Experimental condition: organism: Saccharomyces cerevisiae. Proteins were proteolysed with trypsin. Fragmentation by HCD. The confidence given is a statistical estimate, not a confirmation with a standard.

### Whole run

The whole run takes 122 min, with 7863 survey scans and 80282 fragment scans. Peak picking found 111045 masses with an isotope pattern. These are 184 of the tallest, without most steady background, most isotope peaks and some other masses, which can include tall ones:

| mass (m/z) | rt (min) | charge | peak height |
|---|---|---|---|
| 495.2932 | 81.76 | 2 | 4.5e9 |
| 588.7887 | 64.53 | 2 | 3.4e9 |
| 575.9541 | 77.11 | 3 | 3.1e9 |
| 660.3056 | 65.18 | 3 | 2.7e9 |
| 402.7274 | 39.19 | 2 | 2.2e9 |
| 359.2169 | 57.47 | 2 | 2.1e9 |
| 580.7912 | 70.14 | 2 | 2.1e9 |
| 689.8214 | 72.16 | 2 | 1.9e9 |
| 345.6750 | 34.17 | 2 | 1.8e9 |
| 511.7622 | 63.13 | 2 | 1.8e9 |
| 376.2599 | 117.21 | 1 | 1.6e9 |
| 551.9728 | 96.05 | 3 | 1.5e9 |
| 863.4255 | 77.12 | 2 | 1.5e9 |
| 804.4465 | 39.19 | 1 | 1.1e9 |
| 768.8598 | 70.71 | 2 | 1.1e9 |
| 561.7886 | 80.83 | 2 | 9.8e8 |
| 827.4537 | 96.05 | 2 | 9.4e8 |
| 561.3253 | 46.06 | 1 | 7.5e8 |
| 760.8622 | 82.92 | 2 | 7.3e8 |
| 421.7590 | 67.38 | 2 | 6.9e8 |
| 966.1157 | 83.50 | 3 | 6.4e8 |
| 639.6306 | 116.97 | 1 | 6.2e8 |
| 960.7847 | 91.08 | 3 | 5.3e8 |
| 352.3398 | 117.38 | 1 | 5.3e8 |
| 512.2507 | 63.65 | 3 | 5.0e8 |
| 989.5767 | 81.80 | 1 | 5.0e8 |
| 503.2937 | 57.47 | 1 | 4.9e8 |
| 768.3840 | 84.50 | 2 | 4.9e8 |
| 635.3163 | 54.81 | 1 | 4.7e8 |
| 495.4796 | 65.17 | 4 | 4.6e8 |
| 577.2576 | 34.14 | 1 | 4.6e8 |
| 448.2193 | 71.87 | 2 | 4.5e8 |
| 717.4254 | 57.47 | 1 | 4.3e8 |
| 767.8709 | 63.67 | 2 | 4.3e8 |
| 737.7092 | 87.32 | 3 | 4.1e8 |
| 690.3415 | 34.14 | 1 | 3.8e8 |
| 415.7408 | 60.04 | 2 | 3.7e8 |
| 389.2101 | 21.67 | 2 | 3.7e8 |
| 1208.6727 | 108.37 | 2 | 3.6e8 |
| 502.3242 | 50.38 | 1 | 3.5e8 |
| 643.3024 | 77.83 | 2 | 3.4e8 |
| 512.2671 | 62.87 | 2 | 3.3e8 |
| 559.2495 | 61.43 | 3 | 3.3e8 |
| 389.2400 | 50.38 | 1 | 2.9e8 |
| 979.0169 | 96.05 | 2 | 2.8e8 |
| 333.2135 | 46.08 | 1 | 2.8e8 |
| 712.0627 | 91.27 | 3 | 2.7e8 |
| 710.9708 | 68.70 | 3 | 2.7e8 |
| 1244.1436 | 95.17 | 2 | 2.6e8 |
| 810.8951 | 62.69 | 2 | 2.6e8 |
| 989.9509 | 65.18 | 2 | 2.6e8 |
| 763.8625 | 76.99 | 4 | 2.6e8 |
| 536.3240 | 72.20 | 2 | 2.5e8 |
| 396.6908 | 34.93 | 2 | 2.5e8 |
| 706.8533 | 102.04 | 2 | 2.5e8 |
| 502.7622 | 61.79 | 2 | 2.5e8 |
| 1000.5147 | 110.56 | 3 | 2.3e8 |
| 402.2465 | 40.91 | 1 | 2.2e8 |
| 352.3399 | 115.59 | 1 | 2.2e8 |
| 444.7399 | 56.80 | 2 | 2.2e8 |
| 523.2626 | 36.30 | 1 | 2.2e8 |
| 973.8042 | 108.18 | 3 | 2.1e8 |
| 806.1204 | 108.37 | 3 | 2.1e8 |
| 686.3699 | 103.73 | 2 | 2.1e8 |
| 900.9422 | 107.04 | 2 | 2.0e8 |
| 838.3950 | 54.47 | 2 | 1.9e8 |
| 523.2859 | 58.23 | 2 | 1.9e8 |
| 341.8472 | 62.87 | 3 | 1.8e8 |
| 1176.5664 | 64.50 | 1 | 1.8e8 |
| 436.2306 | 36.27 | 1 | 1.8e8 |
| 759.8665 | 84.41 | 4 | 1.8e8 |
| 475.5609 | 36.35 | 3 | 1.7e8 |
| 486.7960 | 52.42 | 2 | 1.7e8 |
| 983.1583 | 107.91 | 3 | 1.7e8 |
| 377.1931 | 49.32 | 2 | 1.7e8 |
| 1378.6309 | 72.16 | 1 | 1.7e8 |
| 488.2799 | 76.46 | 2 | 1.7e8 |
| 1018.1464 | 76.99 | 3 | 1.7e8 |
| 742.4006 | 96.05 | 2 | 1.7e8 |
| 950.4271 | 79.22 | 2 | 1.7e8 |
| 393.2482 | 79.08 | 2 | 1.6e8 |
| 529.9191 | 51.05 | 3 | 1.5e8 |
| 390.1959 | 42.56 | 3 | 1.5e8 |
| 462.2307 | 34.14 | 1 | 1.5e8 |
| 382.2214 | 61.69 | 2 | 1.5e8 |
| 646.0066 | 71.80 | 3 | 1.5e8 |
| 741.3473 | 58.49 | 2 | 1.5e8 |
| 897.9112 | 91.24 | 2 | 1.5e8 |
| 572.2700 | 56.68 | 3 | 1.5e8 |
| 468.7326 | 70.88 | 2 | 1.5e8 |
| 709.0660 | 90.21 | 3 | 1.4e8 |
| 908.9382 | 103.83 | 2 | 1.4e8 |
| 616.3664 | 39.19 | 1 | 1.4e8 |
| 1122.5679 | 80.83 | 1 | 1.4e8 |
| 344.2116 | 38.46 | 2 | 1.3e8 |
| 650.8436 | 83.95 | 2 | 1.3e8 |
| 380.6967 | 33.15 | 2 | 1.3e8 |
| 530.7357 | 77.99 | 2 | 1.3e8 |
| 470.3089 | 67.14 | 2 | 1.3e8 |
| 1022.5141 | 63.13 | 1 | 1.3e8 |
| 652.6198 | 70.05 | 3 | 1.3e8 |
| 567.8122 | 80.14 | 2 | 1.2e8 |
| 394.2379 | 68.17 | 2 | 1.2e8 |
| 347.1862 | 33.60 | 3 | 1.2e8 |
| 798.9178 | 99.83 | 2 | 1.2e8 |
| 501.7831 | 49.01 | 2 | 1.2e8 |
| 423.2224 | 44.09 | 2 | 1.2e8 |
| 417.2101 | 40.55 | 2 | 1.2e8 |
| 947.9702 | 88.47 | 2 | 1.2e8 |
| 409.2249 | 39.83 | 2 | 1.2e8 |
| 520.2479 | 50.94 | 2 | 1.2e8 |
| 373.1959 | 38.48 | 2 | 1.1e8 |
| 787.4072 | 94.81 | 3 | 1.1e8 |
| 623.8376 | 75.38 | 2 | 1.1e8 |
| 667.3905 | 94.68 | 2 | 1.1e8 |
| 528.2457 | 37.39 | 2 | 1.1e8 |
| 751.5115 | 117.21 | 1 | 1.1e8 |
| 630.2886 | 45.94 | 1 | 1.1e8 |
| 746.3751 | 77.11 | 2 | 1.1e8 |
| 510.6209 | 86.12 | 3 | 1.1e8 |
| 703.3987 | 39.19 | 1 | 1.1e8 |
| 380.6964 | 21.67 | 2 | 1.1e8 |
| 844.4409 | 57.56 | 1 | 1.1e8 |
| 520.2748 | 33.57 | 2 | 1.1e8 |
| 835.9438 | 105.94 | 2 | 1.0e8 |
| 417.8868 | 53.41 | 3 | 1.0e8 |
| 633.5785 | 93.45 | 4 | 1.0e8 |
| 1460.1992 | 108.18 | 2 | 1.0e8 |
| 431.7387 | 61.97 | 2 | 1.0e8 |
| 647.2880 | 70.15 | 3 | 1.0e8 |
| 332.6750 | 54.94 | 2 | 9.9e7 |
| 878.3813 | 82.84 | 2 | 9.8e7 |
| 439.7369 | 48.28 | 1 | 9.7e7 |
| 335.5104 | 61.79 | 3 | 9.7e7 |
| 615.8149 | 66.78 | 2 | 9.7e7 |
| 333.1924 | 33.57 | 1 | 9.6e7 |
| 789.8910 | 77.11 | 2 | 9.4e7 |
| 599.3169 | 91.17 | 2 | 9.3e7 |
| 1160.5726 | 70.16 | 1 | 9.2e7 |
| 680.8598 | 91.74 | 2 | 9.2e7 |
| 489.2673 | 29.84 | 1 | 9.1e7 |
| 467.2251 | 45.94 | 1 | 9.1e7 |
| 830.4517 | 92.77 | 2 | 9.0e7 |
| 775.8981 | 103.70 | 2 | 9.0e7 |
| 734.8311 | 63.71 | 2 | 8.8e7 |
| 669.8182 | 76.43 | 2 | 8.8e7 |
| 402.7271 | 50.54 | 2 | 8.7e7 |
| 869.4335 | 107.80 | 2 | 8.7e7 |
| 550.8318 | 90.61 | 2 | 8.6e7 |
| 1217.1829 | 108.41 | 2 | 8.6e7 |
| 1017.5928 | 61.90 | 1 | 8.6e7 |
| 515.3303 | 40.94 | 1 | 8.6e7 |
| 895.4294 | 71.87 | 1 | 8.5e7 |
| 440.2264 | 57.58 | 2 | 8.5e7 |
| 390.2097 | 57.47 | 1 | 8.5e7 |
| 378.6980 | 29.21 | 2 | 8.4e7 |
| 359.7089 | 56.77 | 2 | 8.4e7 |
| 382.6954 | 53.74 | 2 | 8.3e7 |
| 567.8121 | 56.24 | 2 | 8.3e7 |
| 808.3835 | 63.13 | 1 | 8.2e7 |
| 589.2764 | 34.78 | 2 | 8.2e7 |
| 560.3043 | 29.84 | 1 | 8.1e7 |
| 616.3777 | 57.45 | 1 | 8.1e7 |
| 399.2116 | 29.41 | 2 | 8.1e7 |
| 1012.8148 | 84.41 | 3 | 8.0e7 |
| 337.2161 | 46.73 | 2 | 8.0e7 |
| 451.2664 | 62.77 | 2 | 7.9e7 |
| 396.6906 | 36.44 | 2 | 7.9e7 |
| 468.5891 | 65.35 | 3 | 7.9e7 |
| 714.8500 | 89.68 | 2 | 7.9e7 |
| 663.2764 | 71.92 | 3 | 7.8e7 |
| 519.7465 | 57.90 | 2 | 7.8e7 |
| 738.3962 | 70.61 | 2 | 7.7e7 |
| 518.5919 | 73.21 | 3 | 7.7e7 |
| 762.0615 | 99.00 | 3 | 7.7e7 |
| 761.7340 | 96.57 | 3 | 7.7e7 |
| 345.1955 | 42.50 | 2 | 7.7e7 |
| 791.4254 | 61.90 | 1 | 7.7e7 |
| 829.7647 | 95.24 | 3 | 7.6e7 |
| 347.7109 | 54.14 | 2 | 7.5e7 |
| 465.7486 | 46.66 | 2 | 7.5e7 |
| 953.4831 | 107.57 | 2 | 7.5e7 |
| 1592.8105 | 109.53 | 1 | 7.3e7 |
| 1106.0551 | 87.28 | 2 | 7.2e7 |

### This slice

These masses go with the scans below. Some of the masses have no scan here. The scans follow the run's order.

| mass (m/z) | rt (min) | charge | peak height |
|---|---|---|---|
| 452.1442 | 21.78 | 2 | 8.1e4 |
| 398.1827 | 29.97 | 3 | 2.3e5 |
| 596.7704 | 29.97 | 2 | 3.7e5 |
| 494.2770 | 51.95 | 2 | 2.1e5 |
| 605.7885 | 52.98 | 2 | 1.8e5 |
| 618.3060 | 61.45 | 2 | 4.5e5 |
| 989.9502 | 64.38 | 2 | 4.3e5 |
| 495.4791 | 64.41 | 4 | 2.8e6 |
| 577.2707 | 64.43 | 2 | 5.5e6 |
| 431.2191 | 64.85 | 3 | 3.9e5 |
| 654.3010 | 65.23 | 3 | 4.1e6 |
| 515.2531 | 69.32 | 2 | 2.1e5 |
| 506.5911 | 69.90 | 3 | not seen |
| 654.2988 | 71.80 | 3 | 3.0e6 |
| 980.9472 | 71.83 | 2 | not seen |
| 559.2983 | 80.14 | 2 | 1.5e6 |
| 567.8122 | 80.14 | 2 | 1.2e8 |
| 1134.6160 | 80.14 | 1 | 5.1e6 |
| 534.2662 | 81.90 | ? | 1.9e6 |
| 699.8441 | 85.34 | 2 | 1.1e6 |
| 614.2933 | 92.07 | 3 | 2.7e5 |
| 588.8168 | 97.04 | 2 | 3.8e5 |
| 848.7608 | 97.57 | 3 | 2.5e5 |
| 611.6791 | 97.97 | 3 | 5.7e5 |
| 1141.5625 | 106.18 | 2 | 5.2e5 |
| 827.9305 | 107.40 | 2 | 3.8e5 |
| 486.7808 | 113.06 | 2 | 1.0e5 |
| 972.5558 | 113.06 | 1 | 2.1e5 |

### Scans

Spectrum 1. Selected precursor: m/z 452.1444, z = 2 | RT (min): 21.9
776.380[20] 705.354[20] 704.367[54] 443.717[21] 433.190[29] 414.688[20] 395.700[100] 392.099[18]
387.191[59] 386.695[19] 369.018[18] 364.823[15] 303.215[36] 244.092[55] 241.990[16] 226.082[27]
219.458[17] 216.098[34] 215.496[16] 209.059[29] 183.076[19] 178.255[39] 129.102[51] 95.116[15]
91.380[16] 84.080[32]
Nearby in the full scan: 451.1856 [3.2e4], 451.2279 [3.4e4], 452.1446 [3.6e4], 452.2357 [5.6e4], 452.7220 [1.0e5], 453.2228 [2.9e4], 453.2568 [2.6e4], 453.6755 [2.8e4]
Peptide call: unassigned

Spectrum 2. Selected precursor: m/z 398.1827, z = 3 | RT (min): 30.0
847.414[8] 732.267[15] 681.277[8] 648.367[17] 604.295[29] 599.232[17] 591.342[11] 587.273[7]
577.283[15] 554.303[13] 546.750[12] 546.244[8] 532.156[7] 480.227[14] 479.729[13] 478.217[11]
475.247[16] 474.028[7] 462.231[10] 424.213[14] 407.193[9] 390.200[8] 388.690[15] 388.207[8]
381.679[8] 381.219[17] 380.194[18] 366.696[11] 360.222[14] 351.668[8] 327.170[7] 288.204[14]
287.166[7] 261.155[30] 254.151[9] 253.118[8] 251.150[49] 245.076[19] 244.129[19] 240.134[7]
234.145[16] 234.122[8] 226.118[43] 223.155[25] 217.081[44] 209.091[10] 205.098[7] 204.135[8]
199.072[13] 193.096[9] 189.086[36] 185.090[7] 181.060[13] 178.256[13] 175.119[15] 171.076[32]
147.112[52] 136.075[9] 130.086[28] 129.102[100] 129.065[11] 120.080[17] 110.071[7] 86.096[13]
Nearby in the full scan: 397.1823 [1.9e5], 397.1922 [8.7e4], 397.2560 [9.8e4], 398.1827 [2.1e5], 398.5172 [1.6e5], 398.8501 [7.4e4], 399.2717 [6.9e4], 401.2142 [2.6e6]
Peptide call: TDEDKEDVNK (very strong)
Interpreted peaks: 129.102 y(1)-18; 130.086 y(1)-17; 147.112 y(1); 189.086 a(2); 199.072 b(2)-18; 217.081 b(2); 244.129 y(2)-17; 261.155 y(2); 360.222 y(3); 366.696 y(6)^2+; 424.213 y(7)^2+; 475.247 y(4); 479.729 y(8)-18^2+; 480.227 y(8)-18^2+ isotope; 546.244 y(9)^2+; 587.273 y(5)-17; 604.295 y(5); 847.414 y(7)

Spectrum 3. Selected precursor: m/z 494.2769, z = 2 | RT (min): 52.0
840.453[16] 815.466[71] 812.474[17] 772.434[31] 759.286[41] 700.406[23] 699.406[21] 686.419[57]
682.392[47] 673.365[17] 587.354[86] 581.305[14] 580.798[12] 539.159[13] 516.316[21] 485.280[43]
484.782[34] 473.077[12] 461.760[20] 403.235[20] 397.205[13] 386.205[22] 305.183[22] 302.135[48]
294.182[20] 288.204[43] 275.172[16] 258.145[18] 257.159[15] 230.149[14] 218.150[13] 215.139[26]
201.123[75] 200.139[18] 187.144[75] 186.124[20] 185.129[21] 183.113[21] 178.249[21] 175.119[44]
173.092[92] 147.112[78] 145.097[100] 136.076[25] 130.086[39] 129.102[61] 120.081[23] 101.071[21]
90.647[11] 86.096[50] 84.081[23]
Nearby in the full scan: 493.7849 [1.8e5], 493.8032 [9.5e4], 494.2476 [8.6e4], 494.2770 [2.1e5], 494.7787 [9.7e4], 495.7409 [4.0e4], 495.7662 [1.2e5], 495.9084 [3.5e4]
Peptide call: TAEVALQQK (very strong)
Interpreted peaks: 84.081 imm K-17; 86.096 imm L/I; 101.071 imm Q; 129.102 y(1)-18; 130.086 y(1)-17; 145.097 a(2); 147.112 y(1); 173.092 b(2); 185.129 AL internal; 258.145 y(2)-17; 275.172 y(2); 294.182 y(5)^2+; 302.135 b(3); 386.205 y(3)-17; 403.235 y(3); 485.280 p-18^2+; 516.316 y(4); 587.354 y(5); 686.419 y(6); 815.466 y(7)

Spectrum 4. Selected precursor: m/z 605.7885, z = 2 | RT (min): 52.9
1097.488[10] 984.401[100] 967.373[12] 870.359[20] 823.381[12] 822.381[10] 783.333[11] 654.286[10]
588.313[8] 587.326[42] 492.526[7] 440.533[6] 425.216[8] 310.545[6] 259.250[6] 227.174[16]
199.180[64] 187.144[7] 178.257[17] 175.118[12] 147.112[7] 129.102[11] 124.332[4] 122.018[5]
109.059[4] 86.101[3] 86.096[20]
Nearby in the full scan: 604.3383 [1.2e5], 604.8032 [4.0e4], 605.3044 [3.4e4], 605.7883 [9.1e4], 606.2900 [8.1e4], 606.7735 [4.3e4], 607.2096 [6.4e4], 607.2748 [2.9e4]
Peptide call: IINSENDYSR (very strong)
Interpreted peaks: 86.096 imm L/I; 175.118 y(1); 199.180 a(2); 227.174 b(2); 425.216 y(3); 654.286 y(5); 783.333 y(6); 870.359 y(7); 967.373 y(8)-17; 984.401 y(8); 1097.488 y(9)

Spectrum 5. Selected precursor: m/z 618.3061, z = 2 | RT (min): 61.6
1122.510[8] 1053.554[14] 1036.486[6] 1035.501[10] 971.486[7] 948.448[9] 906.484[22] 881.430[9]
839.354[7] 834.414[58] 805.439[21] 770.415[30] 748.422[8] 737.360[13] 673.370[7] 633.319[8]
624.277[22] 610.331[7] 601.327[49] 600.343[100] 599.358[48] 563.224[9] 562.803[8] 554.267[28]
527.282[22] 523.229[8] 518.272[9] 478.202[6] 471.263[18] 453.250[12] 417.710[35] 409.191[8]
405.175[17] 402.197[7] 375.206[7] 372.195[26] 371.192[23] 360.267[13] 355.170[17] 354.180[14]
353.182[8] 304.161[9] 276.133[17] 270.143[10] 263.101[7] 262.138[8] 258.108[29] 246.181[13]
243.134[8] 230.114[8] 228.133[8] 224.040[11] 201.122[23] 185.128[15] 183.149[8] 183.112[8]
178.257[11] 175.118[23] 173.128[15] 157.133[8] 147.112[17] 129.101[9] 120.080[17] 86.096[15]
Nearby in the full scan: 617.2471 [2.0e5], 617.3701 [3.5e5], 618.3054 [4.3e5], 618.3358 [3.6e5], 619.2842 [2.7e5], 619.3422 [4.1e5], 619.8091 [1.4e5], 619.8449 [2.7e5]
Peptide call: LSSNPLTNSM(+15.99)R (very strong)
Interpreted peaks: 86.096 imm L/I; 173.128 a(2); 175.118 y(1); 183.112 b(2)-18; 201.122 b(2); 270.143 b(3)-18; 402.197 b(4); 409.191 y(3); 417.710 y(7)^2+; 523.229 y(4); 624.277 y(5); 737.360 y(6); 770.415 y(7)-64; 834.414 y(7); 948.448 y(8); 971.486 y(9)-64; 1035.501 y(9); 1122.510 y(10)

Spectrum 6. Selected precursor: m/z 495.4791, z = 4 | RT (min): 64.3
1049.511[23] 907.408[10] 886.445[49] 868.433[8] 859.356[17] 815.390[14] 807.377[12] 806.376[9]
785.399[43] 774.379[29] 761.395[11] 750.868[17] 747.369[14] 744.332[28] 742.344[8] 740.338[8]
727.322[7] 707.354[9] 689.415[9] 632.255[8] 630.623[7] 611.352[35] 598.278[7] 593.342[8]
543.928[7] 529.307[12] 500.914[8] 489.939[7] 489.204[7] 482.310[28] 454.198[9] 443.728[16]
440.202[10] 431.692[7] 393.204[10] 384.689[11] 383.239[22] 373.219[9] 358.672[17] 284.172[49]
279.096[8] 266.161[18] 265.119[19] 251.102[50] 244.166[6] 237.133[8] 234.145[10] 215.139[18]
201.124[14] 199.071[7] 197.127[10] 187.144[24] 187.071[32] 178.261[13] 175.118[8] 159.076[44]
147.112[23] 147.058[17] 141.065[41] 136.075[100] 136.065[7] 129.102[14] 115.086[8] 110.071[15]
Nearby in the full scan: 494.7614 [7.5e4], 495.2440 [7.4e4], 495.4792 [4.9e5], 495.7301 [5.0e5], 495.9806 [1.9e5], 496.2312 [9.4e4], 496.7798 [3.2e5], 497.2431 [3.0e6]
Peptide call: ADYESHNLYTC[+71.0371]EVVHK (strong)
Interpreted peaks: 110.071 imm H; 129.102 y(1)-18; 136.075 imm Y; 147.112 y(1); 159.076 a(2); 187.071 b(2); 237.133 VH internal; 251.102 DY-28 internal; 265.119 YT internal; 266.161 y(2)-18; 279.096 DY internal; 284.172 y(2); 383.239 y(3); 384.689 y(6)-17^2+; 393.204 y(6)^2+; 443.728 y(7)^2+; 482.310 y(4); 500.914 y(12)^3+; 543.928 y(13)^3+; 593.342 y(5)-18; 598.278 y(14)^3+; 611.352 y(5); 707.354 y(11)^2+; 750.868 y(12)^2+; 785.399 y(6); 806.376 y(13)-18^2+; 815.390 y(13)^2+; 868.433 y(7)-18; 886.445 y(7); 1049.511 y(8)

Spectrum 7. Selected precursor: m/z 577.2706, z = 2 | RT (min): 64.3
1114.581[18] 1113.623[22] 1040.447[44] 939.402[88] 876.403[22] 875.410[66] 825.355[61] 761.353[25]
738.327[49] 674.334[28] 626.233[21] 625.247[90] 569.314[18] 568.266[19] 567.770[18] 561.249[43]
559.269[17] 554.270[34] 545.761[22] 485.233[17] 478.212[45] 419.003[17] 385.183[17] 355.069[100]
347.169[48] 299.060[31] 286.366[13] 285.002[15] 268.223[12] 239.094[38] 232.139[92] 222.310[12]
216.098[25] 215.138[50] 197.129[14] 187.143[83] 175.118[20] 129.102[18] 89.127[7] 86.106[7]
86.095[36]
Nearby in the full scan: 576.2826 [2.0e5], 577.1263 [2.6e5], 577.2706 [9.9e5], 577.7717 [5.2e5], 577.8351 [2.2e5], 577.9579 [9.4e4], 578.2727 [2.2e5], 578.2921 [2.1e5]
Peptide call: LTNLSM[+15.9949]EC[+71.0371]R (strong); or LTNSLM[+15.9949]EC[+71.0371]R (very weak)
The order of two neighbouring residues is in doubt.
Interpreted peaks, taking the likeliest candidate: 86.095 imm L/I; 175.118 y(1); 187.143 a(2); 197.129 b(2)-18; 215.138 b(2); 478.212 y(3); 568.266 p-18^2+; 625.247 y(4); 825.355 y(6); 939.402 y(7); 1040.447 y(8)

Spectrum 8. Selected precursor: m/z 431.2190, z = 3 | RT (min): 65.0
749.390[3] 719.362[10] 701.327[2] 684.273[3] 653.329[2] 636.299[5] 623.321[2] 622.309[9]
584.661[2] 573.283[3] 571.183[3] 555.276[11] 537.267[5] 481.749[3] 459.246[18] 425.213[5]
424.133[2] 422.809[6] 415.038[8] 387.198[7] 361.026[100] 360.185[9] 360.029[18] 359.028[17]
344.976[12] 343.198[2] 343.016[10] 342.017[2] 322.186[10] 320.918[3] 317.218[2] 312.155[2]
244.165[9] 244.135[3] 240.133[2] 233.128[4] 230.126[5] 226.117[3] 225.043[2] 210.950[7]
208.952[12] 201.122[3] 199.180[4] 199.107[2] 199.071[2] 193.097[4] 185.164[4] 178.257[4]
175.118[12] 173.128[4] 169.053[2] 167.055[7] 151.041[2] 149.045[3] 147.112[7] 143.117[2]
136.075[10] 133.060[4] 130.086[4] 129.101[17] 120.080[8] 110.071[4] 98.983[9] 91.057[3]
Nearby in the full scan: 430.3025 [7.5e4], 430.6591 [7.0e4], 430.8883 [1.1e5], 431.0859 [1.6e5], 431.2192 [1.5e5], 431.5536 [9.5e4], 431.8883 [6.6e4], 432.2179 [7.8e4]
Peptide call: ESLKDPYHFR (very strong)
Interpreted peaks: 110.071 imm H; 120.080 imm F; 136.075 imm Y; 175.118 y(1); 199.071 b(2)-18; 230.126 y(3)^2+; 312.155 b(3)-18; 322.186 y(2); 360.185 y(5)^2+; 425.213 p-18^3+; 459.246 y(3); 481.749 y(7)^2+; 555.276 b(5)-18; 573.283 b(5); 622.309 y(4); 719.362 y(5)

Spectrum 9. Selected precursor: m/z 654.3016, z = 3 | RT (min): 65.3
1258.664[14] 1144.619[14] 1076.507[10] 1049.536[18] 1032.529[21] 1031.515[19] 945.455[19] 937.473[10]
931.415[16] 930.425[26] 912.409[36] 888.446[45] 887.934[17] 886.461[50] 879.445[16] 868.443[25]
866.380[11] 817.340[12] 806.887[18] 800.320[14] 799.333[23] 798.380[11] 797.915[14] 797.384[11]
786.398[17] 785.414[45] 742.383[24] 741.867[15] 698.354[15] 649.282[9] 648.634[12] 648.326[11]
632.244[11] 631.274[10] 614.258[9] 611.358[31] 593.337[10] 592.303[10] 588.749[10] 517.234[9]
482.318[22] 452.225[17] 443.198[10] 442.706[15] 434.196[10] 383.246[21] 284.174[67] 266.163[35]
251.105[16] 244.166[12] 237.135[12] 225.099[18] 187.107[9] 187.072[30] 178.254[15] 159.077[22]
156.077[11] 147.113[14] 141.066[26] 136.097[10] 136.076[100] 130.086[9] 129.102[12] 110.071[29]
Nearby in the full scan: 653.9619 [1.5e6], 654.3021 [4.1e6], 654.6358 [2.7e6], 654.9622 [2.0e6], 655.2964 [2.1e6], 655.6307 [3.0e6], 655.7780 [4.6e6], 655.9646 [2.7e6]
Peptide call: ADYESHNLYT[-18.0106]C[+71.0371]EVVHK (very weak)
Interpreted peaks: 110.071 imm H; 129.102 y(1)-18; 130.086 y(1)-17; 136.076 imm Y; 147.113 y(1); 159.077 a(2); 187.072 b(2); 266.163 y(2)-18; 284.174 y(2); 383.246 y(3); 482.318 y(4); 588.749 b(10)^2+; 593.337 y(5)-18; 611.358 y(5); 648.634 p-17^3+; 698.354 y(11)^2+; 741.867 y(12)^2+; 785.414 y(6); 797.384 y(13)-18^2+; 868.443 y(7); 887.934 y(14)^2+; 912.409 b(8)-18; 945.455 y(15)^2+; 1031.515 y(8)

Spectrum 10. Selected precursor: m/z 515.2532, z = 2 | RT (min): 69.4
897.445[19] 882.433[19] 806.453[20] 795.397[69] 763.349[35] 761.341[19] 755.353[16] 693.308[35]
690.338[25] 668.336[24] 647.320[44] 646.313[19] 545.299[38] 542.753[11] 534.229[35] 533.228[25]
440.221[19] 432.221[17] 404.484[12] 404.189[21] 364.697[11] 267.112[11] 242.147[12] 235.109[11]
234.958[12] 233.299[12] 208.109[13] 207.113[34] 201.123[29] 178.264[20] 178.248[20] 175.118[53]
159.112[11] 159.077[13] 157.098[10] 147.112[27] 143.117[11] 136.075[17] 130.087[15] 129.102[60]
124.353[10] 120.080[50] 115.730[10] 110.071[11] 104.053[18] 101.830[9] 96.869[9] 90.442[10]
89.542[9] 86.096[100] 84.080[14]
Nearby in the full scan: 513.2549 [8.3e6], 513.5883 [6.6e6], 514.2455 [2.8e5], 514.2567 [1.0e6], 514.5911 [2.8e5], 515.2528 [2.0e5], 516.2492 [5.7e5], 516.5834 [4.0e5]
Peptide call: FSSYLQER (strong)
Interpreted peaks: 86.096 imm L/I; 120.080 imm F; 136.075 imm Y; 175.118 y(1); 207.113 a(2); 235.109 b(2); 432.221 y(3); 545.299 y(4); 795.397 y(6); 882.433 y(7)

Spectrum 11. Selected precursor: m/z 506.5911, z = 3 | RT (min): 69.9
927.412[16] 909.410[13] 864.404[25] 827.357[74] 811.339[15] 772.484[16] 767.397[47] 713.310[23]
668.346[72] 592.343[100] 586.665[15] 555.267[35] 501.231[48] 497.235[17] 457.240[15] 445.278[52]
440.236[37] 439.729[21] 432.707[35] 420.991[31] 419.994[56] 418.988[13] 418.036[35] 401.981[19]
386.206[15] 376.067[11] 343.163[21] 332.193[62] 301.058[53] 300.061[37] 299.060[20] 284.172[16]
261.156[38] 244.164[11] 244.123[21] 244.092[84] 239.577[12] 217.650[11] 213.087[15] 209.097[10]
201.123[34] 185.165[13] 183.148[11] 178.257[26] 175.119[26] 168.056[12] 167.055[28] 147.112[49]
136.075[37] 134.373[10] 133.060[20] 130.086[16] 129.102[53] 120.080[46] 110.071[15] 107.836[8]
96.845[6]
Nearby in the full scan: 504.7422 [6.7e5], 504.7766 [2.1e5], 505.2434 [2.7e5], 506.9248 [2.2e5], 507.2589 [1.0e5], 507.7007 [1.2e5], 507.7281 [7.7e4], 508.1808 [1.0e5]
Peptide call: KEQDPDNVFLANK (very strong)
Interpreted peaks: 120.080 imm F; 129.102 y(1)-18; 130.086 y(1)-17; 147.112 y(1); 261.156 y(2); 332.193 y(3); 386.206 b(3); 445.278 y(4); 501.231 b(4); 592.343 y(5); 713.310 b(6); 827.357 b(7)

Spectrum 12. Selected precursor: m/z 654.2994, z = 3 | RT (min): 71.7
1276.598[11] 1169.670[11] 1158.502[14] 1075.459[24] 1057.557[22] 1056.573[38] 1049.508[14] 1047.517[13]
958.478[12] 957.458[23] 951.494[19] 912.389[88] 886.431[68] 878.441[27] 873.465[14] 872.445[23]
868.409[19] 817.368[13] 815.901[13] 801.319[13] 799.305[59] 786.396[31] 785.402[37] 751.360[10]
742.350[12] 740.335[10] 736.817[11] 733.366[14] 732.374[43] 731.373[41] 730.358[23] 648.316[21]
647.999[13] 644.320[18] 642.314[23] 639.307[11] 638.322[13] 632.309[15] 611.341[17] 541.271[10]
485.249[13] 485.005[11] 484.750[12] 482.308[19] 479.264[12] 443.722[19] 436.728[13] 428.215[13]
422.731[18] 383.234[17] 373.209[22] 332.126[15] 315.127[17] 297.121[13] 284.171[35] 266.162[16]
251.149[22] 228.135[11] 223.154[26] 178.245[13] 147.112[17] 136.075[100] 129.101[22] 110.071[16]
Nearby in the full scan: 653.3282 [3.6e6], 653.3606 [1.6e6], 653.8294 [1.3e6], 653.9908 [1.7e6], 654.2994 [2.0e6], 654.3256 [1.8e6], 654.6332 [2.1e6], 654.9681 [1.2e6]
Peptide call: AD[-18.0106]YESHNLYTC[+71.0371]EVVHK (very weak); or ADYE[-18.0106]SHNLYTC[+71.0371]EVVHK (very weak); or ADYES[-18.0106]HNLYTC[+71.0371]EVVHK (very weak)
Positional isomers that this scan does not fully resolve.
Interpreted peaks, taking the likeliest candidate: 110.071 imm H; 129.101 y(1)-18; 136.075 imm Y; 147.112 y(1); 228.135 NL internal; 266.162 y(2)-18; 284.171 y(2); 332.126 b(3); 383.234 y(3); 443.722 y(7)^2+; 482.308 y(4); 611.341 y(5); 742.350 y(12)-17^2+; 785.402 y(6); 799.305 b(7); 886.431 y(7); 912.389 b(8); 1049.508 y(8); 1075.459 b(9); 1158.502 b(10)-18

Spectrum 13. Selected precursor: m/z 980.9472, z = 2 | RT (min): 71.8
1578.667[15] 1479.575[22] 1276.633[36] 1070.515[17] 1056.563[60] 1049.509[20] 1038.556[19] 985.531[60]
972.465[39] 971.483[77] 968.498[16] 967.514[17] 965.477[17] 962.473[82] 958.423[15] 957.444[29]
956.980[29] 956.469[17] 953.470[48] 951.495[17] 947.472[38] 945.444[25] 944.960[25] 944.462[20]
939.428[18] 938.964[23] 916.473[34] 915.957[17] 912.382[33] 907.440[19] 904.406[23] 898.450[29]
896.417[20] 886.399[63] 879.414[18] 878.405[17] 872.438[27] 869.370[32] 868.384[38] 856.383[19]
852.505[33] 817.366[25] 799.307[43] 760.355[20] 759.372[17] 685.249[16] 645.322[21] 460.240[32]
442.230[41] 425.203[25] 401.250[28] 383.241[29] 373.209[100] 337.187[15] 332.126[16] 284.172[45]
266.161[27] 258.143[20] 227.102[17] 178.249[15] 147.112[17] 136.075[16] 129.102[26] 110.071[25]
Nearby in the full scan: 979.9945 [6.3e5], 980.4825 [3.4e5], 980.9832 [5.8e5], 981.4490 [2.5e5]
Peptide call: AD[-18.0106]YESHNLYTC[+71.0371]EVVHK (very weak); or ADYE[-18.0106]SHNLYTC[+71.0371]EVVHK (very weak); or ADYES[-18.0106]HNLYTC[+71.0371]EVVHK (very weak)
Positional isomers that this scan does not fully resolve.
Interpreted peaks, taking the likeliest candidate: 110.071 imm H; 129.102 y(1)-18; 136.075 imm Y; 147.112 y(1); 266.161 y(2)-18; 284.172 y(2); 332.126 b(3); 383.241 y(3); 685.249 b(6); 799.307 b(7); 912.382 b(8); 945.444 y(15)^2+; 1049.509 y(8); 1276.633 y(10); 1479.575 b(12); 1578.667 b(13)

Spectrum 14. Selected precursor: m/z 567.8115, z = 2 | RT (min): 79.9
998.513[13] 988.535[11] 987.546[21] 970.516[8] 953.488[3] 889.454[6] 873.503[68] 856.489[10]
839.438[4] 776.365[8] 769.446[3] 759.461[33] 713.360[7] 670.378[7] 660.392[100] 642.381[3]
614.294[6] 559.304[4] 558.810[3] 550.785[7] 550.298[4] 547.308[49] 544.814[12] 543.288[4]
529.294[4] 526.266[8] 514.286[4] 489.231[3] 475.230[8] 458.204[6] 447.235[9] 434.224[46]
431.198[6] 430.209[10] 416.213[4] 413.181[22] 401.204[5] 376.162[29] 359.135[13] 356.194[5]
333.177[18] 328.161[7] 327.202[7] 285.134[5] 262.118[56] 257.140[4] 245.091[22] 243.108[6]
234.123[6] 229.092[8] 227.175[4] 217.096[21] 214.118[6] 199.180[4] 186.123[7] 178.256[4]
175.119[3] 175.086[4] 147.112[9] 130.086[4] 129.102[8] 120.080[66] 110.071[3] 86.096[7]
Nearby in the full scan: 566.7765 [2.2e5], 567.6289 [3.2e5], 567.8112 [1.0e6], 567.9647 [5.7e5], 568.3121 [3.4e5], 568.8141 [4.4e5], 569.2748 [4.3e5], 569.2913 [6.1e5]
Peptide call: FNNVLLTADK (very strong)
Interpreted peaks: 86.096 imm L/I; 120.080 imm F; 129.102 y(1)-18; 130.086 y(1)-17; 147.112 y(1); 186.123 NV-28 internal; 199.180 LL-28 internal; 214.118 NV internal; 227.175 LL internal; 229.092 NN internal; 234.123 a(2); 245.091 b(2)-17; 262.118 b(2); 327.202 NVL internal; 328.161 NNV internal; 333.177 y(3); 359.135 b(3)-17; 376.162 b(3); 401.204 LTAD internal; 416.213 y(4)-18; 434.224 y(4); 447.235 a(4); 458.204 b(4)-17; 475.230 b(4); 529.294 y(5)-18; 547.308 y(5); 558.810 p-18^2+; 642.381 y(6)-18; 660.392 y(6); 759.461 y(7); 873.503 y(8); 987.546 y(9)
Looks chimeric with: HFSEIVVIDSHVYR, charge 3, m/z 567.63; its peaks: 175.119 y(1); 285.134 b(2); 614.294 b(5); 713.360 b(6); 776.365 y(6); 889.454 y(7)

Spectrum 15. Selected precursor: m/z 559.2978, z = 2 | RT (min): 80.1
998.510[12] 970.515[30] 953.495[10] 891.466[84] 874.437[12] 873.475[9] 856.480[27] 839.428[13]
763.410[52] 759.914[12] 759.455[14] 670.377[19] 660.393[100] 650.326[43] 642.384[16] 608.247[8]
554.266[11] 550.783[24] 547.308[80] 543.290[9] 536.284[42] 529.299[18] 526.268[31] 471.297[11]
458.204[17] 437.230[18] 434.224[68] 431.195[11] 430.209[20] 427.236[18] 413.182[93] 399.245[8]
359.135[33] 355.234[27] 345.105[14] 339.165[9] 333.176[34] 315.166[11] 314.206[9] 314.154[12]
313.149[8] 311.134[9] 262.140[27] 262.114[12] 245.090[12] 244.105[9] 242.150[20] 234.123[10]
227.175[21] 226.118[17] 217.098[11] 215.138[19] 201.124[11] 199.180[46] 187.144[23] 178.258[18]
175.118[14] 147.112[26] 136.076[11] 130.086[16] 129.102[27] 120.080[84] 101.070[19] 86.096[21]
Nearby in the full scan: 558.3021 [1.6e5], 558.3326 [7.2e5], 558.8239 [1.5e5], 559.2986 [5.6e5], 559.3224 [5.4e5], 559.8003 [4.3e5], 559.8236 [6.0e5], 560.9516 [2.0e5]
Relative to scan 14, the neutral mass is about 17.03 Da lighter. The peaks in common include scan 14's b(2), y(1), y(3), y(4), y(5), y(6) and y(7). Moved by the same mass: that scan's b(3) to 359.135, b(4) to 458.204, y(8) to 856.480, y(9) to 970.515.
Peptide call: FNN(-17.03)VLLTADK (moderate)
Interpreted peaks: 86.096 imm L/I; 120.080 imm F; 129.102 y(1)-18; 130.086 y(1)-17; 147.112 y(1); 187.144 LT-28 internal; 199.180 LL-28 internal; 215.138 LT internal; 227.175 LL internal; 234.123 a(2); 244.105 b(2)-18; 245.090 b(2)-17; 262.114 b(2); 262.140 y(2); 311.134 NN(-17.03)V internal; 315.166 y(3)-18; 333.176 y(3); 359.135 b(3); 430.209 a(4); 434.224 y(4); 458.204 b(4); 529.299 y(5)-18; 547.308 y(5); 550.783 p-17^2+; 554.266 b(5)-17; 642.384 y(6)-18; 660.393 y(6); 759.455 y(7); 839.428 b(8)-17; 856.480 y(8); 953.495 y(9)-17; 970.515 y(9)

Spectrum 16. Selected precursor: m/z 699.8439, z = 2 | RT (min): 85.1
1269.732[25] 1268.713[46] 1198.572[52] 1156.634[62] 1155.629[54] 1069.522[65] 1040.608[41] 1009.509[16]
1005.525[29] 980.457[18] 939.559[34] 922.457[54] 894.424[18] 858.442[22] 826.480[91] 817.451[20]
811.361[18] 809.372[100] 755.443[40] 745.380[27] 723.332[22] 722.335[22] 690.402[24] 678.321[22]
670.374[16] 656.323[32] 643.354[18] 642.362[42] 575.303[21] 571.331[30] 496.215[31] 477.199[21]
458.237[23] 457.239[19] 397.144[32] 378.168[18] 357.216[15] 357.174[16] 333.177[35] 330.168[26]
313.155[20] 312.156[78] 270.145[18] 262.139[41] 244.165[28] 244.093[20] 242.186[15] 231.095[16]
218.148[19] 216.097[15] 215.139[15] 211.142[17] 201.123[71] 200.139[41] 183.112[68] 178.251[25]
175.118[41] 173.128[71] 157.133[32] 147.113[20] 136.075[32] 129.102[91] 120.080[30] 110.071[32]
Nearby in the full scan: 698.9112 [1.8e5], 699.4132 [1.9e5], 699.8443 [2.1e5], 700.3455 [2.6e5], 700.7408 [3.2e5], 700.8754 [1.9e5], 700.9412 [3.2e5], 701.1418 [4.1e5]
Peptide call: VTEFLSM(+15.99)ELAKD (very strong)
Interpreted peaks: 120.080 imm F; 173.128 a(2); 183.112 b(2)-18; 201.123 b(2); 262.139 y(2); 312.156 b(3)-18; 330.168 b(3); 333.177 y(3); 378.168 TEF internal; 477.199 LSM(+15.99)E internal; 575.303 y(5); 722.335 y(6); 809.372 y(7); 922.457 y(8); 1005.525 y(9)-64; 1069.522 y(9); 1198.572 y(10)

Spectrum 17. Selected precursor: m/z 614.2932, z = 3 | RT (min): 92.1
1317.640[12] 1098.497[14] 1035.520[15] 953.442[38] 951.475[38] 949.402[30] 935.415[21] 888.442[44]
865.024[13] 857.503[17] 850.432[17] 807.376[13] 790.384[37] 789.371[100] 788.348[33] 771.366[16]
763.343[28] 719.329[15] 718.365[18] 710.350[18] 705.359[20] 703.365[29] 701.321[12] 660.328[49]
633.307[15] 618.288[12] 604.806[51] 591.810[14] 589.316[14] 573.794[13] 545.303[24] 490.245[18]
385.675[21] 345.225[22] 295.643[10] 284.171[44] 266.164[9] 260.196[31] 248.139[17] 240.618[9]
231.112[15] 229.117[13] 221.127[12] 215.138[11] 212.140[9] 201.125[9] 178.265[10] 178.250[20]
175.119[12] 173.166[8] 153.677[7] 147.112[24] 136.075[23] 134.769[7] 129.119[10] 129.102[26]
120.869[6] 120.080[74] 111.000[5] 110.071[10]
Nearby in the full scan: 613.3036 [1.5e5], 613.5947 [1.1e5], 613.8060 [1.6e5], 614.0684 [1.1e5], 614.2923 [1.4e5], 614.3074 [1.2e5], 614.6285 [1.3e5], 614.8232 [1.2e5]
Peptide call: no reliable match

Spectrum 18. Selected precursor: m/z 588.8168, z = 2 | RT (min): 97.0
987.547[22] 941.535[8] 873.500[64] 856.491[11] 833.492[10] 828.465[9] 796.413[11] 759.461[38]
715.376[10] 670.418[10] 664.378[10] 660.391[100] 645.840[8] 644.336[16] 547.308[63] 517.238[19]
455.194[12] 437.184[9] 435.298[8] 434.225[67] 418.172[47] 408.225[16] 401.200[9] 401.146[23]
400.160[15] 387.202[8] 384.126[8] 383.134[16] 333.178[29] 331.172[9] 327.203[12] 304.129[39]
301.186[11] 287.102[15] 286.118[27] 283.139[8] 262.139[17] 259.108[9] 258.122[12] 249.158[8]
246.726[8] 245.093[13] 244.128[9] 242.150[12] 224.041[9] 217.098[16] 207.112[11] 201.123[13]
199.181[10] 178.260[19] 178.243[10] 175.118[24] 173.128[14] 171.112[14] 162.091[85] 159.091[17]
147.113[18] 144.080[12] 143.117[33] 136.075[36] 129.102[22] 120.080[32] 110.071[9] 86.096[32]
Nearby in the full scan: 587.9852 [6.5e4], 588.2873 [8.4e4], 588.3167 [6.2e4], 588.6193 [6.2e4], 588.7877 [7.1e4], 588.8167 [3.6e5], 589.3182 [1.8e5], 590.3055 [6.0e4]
Peptide call: (+42.01)-FNNVLLTADK (weak)
Interpreted peaks: 86.096 imm L/I; 120.080 imm F; 129.102 y(1)-18; 147.113 y(1); 162.091 a(1); 244.128 y(2)-18; 262.139 y(2); 286.118 b(2)-18; 287.102 b(2)-17; 304.129 b(2); 327.203 NVL internal; 333.178 y(3); 400.160 b(3)-18; 401.146 b(3)-17; 401.200 LTAD internal; 418.172 b(3); 434.225 y(4); 517.238 b(4); 547.308 y(5); 660.391 y(6); 759.461 y(7); 873.500 y(8); 987.547 y(9)

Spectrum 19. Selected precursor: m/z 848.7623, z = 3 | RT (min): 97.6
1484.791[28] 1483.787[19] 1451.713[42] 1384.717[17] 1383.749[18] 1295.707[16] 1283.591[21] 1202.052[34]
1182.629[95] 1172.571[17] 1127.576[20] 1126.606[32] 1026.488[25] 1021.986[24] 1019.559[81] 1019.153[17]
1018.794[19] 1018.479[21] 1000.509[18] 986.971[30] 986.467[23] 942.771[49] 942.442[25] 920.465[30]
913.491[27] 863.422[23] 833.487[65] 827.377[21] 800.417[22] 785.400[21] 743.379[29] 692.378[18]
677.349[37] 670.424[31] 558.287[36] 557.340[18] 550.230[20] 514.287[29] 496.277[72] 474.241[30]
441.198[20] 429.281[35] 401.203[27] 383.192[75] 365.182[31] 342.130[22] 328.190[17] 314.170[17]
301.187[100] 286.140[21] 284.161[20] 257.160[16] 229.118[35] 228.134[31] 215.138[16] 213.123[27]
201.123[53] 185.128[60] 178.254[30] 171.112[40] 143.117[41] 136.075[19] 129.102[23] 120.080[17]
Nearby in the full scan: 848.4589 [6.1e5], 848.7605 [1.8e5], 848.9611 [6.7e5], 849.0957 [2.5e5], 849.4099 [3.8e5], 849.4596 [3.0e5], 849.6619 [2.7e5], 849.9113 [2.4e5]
Peptide call: VTFDIEPYKPINTSLYLC[+71.0371]DNK (strong)
Interpreted peaks: 120.080 imm F; 129.102 y(1)-18; 136.075 imm Y; 201.123 b(2); 550.230 y(4); 558.287 b(5)-18; 863.422 y(14)-17^2+; 920.465 y(15)^2+; 1026.488 y(8); 1172.571 y(19)^2+; 1451.713 y(12)

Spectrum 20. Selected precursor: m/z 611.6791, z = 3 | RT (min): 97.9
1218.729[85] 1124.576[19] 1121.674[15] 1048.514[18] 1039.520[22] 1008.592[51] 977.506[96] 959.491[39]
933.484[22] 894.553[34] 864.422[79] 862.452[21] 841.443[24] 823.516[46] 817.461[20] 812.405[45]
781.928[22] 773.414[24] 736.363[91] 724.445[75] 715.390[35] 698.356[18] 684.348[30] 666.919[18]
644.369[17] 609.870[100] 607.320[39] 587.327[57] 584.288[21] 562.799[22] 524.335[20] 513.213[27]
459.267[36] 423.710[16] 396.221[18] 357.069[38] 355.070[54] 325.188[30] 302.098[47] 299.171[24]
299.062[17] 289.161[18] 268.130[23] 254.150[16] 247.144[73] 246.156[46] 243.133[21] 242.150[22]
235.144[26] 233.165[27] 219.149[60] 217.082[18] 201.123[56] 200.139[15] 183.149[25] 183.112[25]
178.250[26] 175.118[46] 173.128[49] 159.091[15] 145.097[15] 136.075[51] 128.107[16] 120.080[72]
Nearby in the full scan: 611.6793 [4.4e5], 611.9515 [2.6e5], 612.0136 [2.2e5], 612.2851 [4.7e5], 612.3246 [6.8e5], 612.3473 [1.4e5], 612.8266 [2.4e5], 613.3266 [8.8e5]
Peptide call: VTADDLPLNAVSLHLVR (very strong)
Interpreted peaks: 173.128 a(2); 175.118 y(1); 183.112 b(2)-18; 201.123 b(2); 254.150 b(3)-18; 299.171 LNA internal; 302.098 ADD internal; 325.188 PLN internal; 396.221 PLNA internal; 524.335 y(4); 609.870 y(11)^2+; 724.445 y(6); 823.516 y(7); 894.553 y(8); 1008.592 y(9); 1121.674 y(10); 1218.729 y(11)

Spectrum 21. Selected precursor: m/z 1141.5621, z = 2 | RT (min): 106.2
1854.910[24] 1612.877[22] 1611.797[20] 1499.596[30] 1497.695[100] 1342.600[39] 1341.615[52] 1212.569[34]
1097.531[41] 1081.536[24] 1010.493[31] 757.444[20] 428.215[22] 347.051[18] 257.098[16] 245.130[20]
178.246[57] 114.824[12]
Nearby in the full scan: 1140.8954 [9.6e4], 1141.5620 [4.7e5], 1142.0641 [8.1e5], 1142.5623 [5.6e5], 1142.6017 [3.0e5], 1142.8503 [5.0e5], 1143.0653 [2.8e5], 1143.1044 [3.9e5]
Peptide call: LAGADPFLGVEMASTGEVASFGR (strong)
Interpreted peaks: 245.130 PF internal; 428.215 b(5); 1010.493 y(10); 1081.536 y(11); 1212.569 y(12); 1341.615 y(13); 1497.695 y(15); 1854.910 y(18)

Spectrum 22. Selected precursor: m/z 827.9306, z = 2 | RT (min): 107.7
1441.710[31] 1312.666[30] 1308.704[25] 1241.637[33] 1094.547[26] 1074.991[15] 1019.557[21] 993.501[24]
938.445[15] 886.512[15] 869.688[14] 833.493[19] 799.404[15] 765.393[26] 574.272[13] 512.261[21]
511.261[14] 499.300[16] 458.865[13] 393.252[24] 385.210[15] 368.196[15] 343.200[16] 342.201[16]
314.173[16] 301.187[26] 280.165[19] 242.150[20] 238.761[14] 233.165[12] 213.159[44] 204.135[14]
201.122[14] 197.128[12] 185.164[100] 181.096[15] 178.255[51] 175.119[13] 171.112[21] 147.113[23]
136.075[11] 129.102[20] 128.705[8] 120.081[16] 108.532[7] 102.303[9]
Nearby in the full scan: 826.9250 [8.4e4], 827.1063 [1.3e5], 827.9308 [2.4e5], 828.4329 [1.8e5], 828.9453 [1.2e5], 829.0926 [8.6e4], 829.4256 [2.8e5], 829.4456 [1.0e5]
Peptide call: VIEAFTDLGWEFVK as its M+1 isotope (very strong)
Interpreted peaks: 120.081 imm F; 129.102 y(1)-18; 147.113 y(1); 171.112 LG internal; 185.164 a(2); 213.159 b(2); 314.173 IEA internal; 342.201 b(3); 393.252 y(3); 765.393 y(6); 993.501 y(8); 1094.547 y(9); 1241.637 y(10); 1312.666 y(11); 1441.710 y(12)

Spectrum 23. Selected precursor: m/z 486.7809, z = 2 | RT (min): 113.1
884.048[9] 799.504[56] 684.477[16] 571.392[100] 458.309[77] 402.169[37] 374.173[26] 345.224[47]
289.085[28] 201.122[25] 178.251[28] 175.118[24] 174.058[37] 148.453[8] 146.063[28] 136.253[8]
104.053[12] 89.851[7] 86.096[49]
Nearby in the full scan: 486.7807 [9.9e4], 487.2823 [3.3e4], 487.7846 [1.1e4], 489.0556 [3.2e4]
Peptide call: (+42.01)-MDIILGIR (very strong)
Interpreted peaks: 86.096 imm L/I; 104.053 imm M; 146.063 a(1); 174.058 b(1); 175.118 y(1); 289.085 b(2); 345.224 y(3); 374.173 a(3); 402.169 b(3); 458.309 y(4); 571.392 y(5); 684.477 y(6); 799.504 y(7)

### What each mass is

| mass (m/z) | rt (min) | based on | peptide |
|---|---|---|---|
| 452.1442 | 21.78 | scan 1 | unknown |
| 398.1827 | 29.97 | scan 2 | TDEDKEDVNK |
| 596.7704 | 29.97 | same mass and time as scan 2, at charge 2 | TDEDKEDVNK |
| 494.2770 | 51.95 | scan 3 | TAEVALQQK |
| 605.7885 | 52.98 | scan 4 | IINSENDYSR |
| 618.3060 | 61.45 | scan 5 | LSSNPLTNSM(+15.99)R |
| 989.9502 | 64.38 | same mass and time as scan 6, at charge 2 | ADYESHNLYTC[+71.0371]EVVHK |
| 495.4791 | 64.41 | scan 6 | ADYESHNLYTC[+71.0371]EVVHK |
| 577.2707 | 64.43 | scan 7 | LTNLSM[+15.9949]EC[+71.0371]R |
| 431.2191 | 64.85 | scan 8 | ESLKDPYHFR |
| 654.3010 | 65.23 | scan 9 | ADYESHNLYT[-18.0106]C[+71.0371]EVVHK (only a guess) |
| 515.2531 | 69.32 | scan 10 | FSSYLQER |
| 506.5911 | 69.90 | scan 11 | KEQDPDNVFLANK |
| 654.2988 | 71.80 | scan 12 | AD[-18.0106]YESHNLYTC[+71.0371]EVVHK (only a guess) |
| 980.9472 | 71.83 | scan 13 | AD[-18.0106]YESHNLYTC[+71.0371]EVVHK (only a guess) |
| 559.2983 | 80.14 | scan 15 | FNN(-17.03)VLLTADK (uncertain) |
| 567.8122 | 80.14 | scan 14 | FNNVLLTADK |
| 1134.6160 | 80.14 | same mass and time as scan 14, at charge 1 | FNNVLLTADK |
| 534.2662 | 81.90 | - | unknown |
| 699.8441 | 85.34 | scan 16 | VTEFLSM(+15.99)ELAKD |
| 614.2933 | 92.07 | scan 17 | unknown |
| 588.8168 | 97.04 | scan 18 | (+42.01)-FNNVLLTADK (only a guess) |
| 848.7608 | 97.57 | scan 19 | VTFDIEPYKPINTSLYLC[+71.0371]DNK |
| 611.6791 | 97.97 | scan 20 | VTADDLPLNAVSLHLVR |
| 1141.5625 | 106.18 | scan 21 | LAGADPFLGVEMASTGEVASFGR |
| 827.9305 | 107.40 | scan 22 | VIEAFTDLGWEFVK as its M+1 isotope |
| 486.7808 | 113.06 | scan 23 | (+42.01)-MDIILGIR |
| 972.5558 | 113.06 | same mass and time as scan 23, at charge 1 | (+42.01)-MDIILGIR |